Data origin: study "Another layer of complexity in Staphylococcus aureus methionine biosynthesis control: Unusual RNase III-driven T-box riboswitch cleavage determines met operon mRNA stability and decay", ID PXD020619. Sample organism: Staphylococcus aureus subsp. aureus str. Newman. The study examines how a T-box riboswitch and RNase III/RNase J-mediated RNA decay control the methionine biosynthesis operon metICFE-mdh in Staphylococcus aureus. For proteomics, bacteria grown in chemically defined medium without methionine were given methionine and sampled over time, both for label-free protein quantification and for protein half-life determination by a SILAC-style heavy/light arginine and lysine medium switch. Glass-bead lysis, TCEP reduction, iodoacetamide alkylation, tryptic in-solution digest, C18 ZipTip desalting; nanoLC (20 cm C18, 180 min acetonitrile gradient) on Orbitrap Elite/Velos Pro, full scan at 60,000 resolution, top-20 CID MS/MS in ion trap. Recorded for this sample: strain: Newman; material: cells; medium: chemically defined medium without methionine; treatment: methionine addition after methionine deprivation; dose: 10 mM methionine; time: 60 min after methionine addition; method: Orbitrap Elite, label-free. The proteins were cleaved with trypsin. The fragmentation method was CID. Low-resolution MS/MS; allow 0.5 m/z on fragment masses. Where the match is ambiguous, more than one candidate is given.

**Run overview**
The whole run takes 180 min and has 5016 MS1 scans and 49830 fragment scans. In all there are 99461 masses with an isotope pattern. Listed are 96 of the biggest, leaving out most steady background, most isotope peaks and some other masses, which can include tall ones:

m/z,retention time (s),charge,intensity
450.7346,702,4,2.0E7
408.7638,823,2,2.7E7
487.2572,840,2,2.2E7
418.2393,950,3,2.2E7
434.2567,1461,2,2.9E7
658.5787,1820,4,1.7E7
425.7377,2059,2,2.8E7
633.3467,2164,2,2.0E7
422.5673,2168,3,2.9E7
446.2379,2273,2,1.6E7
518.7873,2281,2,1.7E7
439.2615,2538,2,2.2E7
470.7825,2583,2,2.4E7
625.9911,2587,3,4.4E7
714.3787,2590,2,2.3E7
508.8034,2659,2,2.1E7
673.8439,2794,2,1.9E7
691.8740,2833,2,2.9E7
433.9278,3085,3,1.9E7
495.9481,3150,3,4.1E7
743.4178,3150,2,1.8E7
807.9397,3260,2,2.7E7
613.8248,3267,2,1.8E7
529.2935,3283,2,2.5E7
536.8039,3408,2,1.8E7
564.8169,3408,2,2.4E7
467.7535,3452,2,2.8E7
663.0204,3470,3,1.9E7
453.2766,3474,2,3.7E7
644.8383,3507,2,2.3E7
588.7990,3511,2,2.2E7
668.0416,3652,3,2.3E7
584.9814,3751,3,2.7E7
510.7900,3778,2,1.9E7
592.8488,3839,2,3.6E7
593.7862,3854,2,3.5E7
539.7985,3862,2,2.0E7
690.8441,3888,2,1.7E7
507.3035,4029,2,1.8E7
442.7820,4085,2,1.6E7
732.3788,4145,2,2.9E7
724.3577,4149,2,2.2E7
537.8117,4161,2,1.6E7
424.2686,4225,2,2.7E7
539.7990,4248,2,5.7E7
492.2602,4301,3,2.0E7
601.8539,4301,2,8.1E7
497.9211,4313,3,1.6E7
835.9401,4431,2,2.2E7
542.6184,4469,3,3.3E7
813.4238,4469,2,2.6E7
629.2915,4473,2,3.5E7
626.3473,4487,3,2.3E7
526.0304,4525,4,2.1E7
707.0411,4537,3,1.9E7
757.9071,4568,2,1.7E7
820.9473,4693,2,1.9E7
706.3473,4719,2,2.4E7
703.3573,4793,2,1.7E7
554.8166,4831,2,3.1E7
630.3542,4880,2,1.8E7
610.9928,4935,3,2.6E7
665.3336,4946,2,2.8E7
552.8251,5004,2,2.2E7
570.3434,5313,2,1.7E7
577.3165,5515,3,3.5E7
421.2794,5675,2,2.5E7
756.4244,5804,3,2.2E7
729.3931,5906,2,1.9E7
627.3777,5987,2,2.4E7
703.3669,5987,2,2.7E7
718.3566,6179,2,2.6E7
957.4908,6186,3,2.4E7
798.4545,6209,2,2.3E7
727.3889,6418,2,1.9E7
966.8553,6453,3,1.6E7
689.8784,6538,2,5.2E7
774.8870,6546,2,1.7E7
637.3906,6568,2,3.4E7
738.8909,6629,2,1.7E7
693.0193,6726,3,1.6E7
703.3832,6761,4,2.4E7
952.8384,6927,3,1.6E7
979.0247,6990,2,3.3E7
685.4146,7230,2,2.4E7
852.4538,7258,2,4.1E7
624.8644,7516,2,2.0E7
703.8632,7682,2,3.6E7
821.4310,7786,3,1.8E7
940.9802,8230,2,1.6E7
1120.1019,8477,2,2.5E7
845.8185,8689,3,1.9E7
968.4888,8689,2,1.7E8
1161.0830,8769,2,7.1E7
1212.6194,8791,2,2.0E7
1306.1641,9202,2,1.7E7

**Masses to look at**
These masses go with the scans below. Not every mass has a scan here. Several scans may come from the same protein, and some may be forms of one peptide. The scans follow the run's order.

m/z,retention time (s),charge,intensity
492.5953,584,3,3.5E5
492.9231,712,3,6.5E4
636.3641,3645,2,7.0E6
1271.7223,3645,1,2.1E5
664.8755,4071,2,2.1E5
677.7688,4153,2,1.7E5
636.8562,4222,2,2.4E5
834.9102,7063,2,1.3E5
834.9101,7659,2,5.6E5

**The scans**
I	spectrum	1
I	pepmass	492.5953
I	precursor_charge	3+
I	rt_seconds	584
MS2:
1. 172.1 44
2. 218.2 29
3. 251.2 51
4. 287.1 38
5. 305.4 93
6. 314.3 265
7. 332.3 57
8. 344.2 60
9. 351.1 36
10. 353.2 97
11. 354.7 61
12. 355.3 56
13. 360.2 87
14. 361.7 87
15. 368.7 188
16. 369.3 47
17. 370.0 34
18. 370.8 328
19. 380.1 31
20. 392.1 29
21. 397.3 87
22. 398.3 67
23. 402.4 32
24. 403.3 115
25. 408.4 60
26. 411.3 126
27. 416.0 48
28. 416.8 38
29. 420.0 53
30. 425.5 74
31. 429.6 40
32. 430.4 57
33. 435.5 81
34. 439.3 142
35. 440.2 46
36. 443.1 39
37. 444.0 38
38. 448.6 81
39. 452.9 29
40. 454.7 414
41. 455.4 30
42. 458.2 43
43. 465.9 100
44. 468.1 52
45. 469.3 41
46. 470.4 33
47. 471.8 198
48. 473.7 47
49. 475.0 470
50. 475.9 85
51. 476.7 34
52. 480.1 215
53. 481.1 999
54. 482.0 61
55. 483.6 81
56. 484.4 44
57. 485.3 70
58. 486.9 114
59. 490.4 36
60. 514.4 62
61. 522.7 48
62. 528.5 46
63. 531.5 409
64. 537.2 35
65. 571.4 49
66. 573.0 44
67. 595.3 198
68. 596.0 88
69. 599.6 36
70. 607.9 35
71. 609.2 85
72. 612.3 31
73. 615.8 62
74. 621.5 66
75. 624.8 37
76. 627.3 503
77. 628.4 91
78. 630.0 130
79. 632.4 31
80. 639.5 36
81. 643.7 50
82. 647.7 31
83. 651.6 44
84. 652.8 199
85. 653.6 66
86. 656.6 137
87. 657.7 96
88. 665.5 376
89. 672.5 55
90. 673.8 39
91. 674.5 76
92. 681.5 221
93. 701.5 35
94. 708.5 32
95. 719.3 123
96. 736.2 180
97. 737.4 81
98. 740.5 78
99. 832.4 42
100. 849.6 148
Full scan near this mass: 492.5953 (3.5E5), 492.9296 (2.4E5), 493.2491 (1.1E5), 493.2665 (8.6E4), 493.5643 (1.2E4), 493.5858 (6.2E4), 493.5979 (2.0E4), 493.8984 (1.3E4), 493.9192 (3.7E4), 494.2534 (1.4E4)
Best candidate: NGDKIAHLHSANAK [near certain, 99%]
Interpreted peaks:
b2	172.1
y2	218.2
b3	287.1
y3-H2O or y6++	314.3
y3	332.3
b7++	368.7
y7++	370.8
b4-H2O or y11+++	397.3
y4	403.3
y8++	439.3
y13+++	454.7
y9-H2O++	465.9
y9++	475.0
precursor-H2O+++	486.9
y5	490.4
y10++	531.5
y11++	595.3
y6-H2O	609.2
y6	627.3
y6 iso1	628.4
b12++	630.0
y12++	652.8
b13-H2O++	656.6
b13++	665.5
y13++	681.5
b7	736.2
b7 iso1	737.4
y7	740.5
b8	849.6

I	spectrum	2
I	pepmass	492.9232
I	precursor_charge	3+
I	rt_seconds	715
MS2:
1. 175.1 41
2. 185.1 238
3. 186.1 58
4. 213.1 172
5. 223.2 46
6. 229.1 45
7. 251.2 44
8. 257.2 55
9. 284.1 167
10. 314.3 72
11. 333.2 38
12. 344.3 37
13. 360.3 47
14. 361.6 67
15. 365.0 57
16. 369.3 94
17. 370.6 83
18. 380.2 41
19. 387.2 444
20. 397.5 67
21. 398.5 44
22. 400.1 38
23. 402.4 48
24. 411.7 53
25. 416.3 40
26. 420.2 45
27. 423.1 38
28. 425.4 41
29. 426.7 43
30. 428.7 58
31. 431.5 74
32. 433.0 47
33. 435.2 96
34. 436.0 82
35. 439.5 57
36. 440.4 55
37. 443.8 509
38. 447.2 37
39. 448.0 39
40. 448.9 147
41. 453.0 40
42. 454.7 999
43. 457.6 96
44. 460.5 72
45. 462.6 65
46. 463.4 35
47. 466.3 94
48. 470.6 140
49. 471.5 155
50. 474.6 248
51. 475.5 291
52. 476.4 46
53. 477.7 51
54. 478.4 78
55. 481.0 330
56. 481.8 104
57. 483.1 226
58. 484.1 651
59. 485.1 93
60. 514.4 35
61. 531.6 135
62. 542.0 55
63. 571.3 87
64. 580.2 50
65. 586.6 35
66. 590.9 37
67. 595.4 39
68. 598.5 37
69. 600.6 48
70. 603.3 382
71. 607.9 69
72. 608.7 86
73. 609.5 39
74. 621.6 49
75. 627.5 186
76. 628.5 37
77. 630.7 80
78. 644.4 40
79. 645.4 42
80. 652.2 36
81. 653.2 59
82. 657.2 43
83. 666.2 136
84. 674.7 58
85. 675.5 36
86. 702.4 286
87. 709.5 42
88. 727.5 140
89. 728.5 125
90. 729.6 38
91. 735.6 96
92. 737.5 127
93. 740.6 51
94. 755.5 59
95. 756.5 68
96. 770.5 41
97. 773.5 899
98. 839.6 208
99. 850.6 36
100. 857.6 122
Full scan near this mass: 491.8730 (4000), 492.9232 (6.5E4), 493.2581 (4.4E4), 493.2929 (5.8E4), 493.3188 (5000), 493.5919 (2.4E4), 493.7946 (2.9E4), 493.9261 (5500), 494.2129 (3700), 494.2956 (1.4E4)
Compared with scan 1, this peptide measures about 0.98 Da heavier. Recurring here: that scan's y6, y7++, y10++ and y13+++.
Best candidate: N[Deamidated]GDKIAHLHSANAK [toss-up, 55%]
Interpreted peaks:
b7++	369.3
y7++	370.6
b4	416.3
y13+++	454.7
y10++	531.6
y6	627.5
y6 iso1	628.5
b13++	666.2
b7	737.5
b8	850.6

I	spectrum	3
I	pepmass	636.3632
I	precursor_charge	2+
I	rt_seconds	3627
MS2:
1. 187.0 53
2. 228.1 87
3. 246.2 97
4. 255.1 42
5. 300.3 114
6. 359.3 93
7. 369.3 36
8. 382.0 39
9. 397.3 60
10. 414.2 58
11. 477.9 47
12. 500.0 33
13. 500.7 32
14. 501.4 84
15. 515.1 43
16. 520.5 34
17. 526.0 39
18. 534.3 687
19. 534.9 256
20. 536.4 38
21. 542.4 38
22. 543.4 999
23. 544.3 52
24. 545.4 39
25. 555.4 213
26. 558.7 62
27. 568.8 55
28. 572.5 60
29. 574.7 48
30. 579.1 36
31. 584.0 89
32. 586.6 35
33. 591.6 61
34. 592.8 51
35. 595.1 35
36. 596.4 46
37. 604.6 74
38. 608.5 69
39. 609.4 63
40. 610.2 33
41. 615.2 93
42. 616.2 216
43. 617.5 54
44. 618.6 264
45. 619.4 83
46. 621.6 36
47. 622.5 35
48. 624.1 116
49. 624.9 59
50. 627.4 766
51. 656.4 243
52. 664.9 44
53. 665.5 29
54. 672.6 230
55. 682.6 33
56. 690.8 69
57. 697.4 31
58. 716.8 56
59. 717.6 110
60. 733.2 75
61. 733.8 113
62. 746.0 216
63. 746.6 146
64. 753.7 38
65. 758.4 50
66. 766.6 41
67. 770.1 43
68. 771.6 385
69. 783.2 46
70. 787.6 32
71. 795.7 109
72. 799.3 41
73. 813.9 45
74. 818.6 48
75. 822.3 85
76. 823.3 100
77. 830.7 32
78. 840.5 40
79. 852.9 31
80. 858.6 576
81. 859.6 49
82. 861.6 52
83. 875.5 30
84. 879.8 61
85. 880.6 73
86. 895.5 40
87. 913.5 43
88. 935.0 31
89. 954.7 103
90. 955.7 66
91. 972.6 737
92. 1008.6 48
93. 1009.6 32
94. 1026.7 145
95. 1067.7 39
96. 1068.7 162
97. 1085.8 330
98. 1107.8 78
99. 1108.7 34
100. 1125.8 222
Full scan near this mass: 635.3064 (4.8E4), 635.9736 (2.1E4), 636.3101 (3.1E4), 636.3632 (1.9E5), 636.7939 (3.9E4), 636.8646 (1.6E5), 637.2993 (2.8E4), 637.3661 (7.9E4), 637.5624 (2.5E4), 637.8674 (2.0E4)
Best candidate: SVINSDTPVIVK [near certain, 99%]
Interpreted peaks:
y2-H2O	228.1
y2	246.2
b3	300.3
y3	359.3
b4-NH3	397.3
b4	414.2
b5	501.4
y10++	543.4
y5	555.4
y11-H2O++	584.0
b6	616.2
precursor-H2O++	627.4
y6	656.4
b7	717.6
y7	771.6
y8	858.6
y8 iso1	859.6
b9-H2O	895.5
b9	913.5
y9-H2O	954.7
y9	972.6
b10-H2O	1008.6
b10	1026.7
y10-H2O	1067.7
y10-NH3	1068.7
y10	1085.8
b11-H2O	1107.8
b11	1125.8

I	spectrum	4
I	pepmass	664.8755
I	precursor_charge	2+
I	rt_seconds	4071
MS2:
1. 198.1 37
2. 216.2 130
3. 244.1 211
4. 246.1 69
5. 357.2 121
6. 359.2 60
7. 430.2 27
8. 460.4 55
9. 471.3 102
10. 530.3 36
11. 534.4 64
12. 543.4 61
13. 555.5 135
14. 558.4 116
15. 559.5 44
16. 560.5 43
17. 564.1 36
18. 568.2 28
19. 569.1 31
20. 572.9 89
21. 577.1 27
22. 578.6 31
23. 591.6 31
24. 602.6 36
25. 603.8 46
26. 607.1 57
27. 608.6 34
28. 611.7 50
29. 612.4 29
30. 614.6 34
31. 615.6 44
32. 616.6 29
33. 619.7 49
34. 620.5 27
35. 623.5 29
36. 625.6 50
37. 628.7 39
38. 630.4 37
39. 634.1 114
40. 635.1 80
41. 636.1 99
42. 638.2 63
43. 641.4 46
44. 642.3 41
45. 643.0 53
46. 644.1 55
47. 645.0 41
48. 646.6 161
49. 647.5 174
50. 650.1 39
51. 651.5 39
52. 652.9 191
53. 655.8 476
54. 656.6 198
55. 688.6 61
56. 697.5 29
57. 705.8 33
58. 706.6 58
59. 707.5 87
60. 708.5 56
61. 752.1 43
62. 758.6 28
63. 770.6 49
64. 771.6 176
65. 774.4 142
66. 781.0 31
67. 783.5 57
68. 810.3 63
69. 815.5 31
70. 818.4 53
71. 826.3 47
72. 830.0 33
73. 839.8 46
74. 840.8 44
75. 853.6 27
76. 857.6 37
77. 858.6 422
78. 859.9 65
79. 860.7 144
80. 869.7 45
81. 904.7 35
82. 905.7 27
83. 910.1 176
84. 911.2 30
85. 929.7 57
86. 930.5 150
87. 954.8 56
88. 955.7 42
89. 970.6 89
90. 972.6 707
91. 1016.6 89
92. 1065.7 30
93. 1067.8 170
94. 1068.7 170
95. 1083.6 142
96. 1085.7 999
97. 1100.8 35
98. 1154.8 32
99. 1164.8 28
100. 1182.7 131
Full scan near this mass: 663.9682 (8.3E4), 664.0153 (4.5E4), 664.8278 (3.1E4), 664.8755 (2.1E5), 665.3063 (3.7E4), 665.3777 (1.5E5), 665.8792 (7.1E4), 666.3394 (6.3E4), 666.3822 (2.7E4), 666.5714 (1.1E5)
Compared with scan 3, this peptide measures about 57.02 Da heavier. Recurring here: scan 3's y5, y7, y8, y9 and y10. Moved by the same mass: that scan's b3 to 357.2, b4 to 471.3, b5 to 558.4, b7 to 774.4, b9 to 970.6.
Best candidate: [Carbamidomethyl]-SVINSDTPVIVK [likely, 70%]
Interpreted peaks:
a2	216.2
b2	244.1
b3	357.2
b4	471.3
a5	530.3
y5	555.5
b5	558.4
b5 iso1	559.5
precursor-H2O++	655.8
y7	771.6
b7	774.4
y8	858.6
b9	970.6
y9	972.6
b10-H2O	1065.7
y10-H2O	1067.8
y10-NH3	1068.7
b10	1083.6
y10	1085.7
a11	1154.8
b11	1182.7

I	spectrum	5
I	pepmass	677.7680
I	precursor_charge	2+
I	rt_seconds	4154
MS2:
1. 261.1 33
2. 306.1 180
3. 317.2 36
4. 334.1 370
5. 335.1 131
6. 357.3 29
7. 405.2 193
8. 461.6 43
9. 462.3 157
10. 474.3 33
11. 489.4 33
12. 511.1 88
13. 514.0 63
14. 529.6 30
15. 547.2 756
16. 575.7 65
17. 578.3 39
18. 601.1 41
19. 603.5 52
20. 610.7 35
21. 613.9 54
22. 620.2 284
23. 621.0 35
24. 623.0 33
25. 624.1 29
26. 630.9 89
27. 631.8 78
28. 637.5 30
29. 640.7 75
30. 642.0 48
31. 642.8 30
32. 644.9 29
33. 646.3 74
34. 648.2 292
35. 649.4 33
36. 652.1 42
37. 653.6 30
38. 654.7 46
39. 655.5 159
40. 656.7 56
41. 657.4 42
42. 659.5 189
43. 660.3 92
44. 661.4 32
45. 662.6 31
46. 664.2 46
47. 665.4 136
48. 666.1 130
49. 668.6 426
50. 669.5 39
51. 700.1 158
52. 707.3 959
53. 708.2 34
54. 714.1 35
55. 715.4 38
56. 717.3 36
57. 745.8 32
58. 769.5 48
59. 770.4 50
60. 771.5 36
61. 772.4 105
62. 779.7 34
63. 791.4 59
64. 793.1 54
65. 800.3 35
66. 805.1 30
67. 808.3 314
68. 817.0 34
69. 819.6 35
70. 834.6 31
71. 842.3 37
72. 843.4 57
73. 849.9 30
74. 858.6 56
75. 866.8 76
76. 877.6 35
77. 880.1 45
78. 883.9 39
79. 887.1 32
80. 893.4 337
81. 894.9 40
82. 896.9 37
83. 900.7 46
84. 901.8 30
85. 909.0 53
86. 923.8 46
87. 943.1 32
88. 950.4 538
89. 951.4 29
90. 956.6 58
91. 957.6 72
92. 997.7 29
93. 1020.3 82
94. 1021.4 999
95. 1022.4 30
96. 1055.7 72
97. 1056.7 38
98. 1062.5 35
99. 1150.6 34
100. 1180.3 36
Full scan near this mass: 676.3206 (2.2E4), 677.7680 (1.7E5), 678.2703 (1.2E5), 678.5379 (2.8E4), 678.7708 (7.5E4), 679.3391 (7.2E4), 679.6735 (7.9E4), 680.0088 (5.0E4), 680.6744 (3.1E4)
Best candidate: [Carbamidomethyl]-FEAGWC[Carbamidomethyl]PDC[Carbamidomethyl]R [very likely, 90%]
Interpreted peaks:
a2	306.1
b2	334.1
y2	335.1
b3	405.2
b4	462.3
y8++	511.1
y4	547.2
a5	620.2
b5	648.2
b5 iso1	649.4
precursor-H2O++	668.6
y5	707.3
y5 iso1	708.2
b6	808.3
y6	893.4
y7	950.4
y7 iso1	951.4
b8	1020.3
y8	1021.4
y8 iso1	1022.4

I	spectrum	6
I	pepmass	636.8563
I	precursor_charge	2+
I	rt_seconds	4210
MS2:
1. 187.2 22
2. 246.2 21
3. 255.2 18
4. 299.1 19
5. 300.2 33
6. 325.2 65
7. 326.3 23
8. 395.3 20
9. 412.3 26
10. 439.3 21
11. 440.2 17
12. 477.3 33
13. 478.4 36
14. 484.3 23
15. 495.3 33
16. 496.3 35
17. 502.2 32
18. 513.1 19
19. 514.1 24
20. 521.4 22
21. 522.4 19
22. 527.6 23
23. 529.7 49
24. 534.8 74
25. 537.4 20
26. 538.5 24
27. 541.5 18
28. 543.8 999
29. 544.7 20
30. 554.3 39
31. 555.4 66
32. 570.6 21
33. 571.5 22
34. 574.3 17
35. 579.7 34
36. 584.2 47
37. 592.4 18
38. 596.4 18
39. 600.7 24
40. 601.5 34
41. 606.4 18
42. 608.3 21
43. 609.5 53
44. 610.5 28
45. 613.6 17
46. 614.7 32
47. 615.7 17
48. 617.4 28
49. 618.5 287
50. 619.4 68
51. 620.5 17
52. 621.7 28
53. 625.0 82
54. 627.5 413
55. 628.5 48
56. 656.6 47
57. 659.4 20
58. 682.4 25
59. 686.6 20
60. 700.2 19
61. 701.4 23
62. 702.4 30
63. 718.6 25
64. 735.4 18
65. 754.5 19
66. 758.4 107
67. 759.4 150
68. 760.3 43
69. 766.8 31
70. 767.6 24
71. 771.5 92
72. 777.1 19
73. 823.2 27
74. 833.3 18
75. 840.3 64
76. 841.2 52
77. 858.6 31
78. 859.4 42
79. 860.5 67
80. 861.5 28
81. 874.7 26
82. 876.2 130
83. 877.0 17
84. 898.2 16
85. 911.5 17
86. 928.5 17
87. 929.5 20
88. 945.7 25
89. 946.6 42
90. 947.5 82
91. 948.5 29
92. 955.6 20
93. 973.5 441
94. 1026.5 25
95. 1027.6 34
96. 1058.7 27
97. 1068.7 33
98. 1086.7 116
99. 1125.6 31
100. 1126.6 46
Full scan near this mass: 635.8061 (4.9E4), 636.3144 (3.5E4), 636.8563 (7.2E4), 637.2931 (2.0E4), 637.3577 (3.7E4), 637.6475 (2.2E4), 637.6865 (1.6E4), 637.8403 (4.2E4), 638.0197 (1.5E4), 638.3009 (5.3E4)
Compared with scan 3, the neutral mass is about 0.99 Da heavier. Shared peaks include that scan's b3, y2, y5, y7, y8 and y10++.
Best candidate: SVIN[Deamidated]SDTPVIVK [very likely, 95%]
Interpreted peaks:
b2	187.2
y2	246.2
b3	300.2
b5-H2O	484.3
b5	502.2
y5-NH3	538.5
y10++	543.8
y5	555.4
b6	617.4
precursor-H2O++	627.5
b7-NH3	701.4
y7	771.5
y8	858.6
y9-H2O	955.6
y9	973.5
b10	1027.6
y10-H2O	1068.7
y10	1086.7
b11	1126.6

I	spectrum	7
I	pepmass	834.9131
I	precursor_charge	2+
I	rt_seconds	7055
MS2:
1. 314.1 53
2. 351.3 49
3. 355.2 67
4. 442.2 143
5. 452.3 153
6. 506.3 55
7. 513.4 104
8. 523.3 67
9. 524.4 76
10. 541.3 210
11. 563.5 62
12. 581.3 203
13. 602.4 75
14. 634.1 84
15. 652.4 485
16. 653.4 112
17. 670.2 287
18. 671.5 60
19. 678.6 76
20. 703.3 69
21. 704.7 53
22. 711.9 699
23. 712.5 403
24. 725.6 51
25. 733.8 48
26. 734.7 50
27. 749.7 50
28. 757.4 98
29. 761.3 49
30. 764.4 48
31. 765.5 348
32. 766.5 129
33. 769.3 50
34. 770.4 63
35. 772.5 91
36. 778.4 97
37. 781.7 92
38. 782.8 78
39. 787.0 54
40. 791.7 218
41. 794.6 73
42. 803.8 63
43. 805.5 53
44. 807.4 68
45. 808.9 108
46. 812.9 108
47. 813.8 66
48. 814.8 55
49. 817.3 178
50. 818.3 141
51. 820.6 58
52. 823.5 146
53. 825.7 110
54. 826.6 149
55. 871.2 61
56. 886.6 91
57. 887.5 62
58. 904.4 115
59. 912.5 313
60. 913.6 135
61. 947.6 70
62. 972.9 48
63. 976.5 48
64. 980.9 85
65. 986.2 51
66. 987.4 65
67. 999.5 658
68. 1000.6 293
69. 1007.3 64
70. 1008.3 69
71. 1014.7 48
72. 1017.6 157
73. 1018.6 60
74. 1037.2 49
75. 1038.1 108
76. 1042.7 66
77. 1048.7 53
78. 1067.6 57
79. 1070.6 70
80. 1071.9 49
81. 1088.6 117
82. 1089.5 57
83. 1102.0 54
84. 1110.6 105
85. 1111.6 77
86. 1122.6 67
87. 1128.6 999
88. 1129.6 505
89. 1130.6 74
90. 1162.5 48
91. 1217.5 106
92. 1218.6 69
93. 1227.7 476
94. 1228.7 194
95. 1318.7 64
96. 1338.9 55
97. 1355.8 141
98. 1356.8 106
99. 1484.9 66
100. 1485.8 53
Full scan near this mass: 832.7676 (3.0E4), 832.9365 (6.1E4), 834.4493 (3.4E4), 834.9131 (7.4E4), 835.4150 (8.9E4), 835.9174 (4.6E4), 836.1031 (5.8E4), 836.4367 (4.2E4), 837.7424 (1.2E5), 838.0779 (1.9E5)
Best candidate: unknown

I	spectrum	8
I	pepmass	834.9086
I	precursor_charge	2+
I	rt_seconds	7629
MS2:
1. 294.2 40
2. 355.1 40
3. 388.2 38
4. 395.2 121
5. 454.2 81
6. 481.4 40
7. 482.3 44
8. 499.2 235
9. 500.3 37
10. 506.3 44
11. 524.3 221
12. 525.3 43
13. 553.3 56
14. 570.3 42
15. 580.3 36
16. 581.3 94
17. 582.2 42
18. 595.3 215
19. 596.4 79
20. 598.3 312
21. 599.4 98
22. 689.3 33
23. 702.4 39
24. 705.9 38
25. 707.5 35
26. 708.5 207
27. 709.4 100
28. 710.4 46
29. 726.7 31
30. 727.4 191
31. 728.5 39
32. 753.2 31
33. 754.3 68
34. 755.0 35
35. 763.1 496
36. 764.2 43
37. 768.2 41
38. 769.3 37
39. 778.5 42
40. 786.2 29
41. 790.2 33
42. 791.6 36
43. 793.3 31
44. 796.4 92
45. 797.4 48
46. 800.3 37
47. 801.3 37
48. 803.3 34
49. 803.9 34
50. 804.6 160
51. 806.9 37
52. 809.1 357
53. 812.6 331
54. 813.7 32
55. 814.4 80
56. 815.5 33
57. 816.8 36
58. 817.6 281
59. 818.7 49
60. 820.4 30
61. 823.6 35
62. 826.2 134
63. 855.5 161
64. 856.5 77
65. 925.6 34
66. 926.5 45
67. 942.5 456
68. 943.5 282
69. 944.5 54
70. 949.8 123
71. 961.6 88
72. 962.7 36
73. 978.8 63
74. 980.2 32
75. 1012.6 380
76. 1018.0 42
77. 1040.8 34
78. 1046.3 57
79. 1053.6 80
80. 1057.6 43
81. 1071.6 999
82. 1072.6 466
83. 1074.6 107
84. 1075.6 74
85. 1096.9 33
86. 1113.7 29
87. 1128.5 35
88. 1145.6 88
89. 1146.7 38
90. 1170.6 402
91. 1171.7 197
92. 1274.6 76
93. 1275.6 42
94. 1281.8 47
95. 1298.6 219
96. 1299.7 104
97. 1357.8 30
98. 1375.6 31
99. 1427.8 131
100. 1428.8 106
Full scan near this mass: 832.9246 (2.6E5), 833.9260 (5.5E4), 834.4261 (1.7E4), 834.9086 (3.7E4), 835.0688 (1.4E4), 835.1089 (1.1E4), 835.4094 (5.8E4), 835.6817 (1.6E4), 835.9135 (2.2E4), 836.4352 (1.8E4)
Best candidate: [Carbamidomethyl]-SPEQVESFLAETFK [toss-up, 60%]
Interpreted peaks:
y2	294.2
y3	395.2
b4-NH3	482.3
b4	499.2
b4 iso1	500.3
y4-H2O	506.3
y4	524.3
y4 iso1	525.3
a5	570.3
b5-H2O	580.3
b5-NH3	581.3
b5-NH3 iso1	582.2
y5	595.3
y5 iso1	596.4
b5	598.3
b5 iso1	599.4
y6	708.5
b6	727.4
b6 iso1	728.5
y13++	763.1
b7-H2O	796.4
b7	814.4
b7 iso1	815.5
precursor-H2O++	826.2
y7	855.5
y7 iso1	856.5
y8-NH3	925.6
y8	942.5
y8 iso1	943.5
b8	961.6
b8 iso1	962.7
y9-H2O	1053.6
b9-NH3	1057.6
y9	1071.6
y9 iso1	1072.6
b9	1074.6
b9 iso1	1075.6
b10-NH3	1128.5
b10	1145.6
b10 iso1	1146.7
y10	1170.6
y10 iso1	1171.7
b11	1274.6
b11 iso1	1275.6
y11	1298.6
y11 iso1	1299.7
y12	1427.8
y12 iso1	1428.8

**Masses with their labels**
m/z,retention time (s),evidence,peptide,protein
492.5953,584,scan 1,NGDKIAHLHSANAK,Uncharacterized protein (A0A0H3K7P7)
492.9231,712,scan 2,N[Deamidated]GDKIAHLHSANAK (uncertain),"Uncharacterized protein (A0A0H3K7P7), if the peptide is right"
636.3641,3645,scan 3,SVINSDTPVIVK,Uncharacterized protein (A0A0H3K7P7)
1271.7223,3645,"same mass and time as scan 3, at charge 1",SVINSDTPVIVK,Uncharacterized protein (A0A0H3K7P7)
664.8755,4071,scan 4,[Carbamidomethyl]-SVINSDTPVIVK (uncertain),"Uncharacterized protein (A0A0H3K7P7), if the peptide is right"
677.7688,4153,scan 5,[Carbamidomethyl]-FEAGWC[Carbamidomethyl]PDC[Carbamidomethyl]R,Uncharacterized protein (A0A0H3K7P7)
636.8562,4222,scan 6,SVIN[Deamidated]SDTPVIVK,Uncharacterized protein (A0A0H3K7P7)
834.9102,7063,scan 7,unknown,-
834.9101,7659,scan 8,[Carbamidomethyl]-SPEQVESFLAETFK (uncertain),"Uncharacterized protein (A0A0H3K7P7), if the peptide is right"

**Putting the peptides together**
- Scans 1, 3, 5 and 6: 3 peptides of Uncharacterized protein (NWMN_0774, A0A0H3K7P7). These scans cover residues 12-33 and 79-92 of its 106 residues. Scans 2, 4 and 8 may belong here too.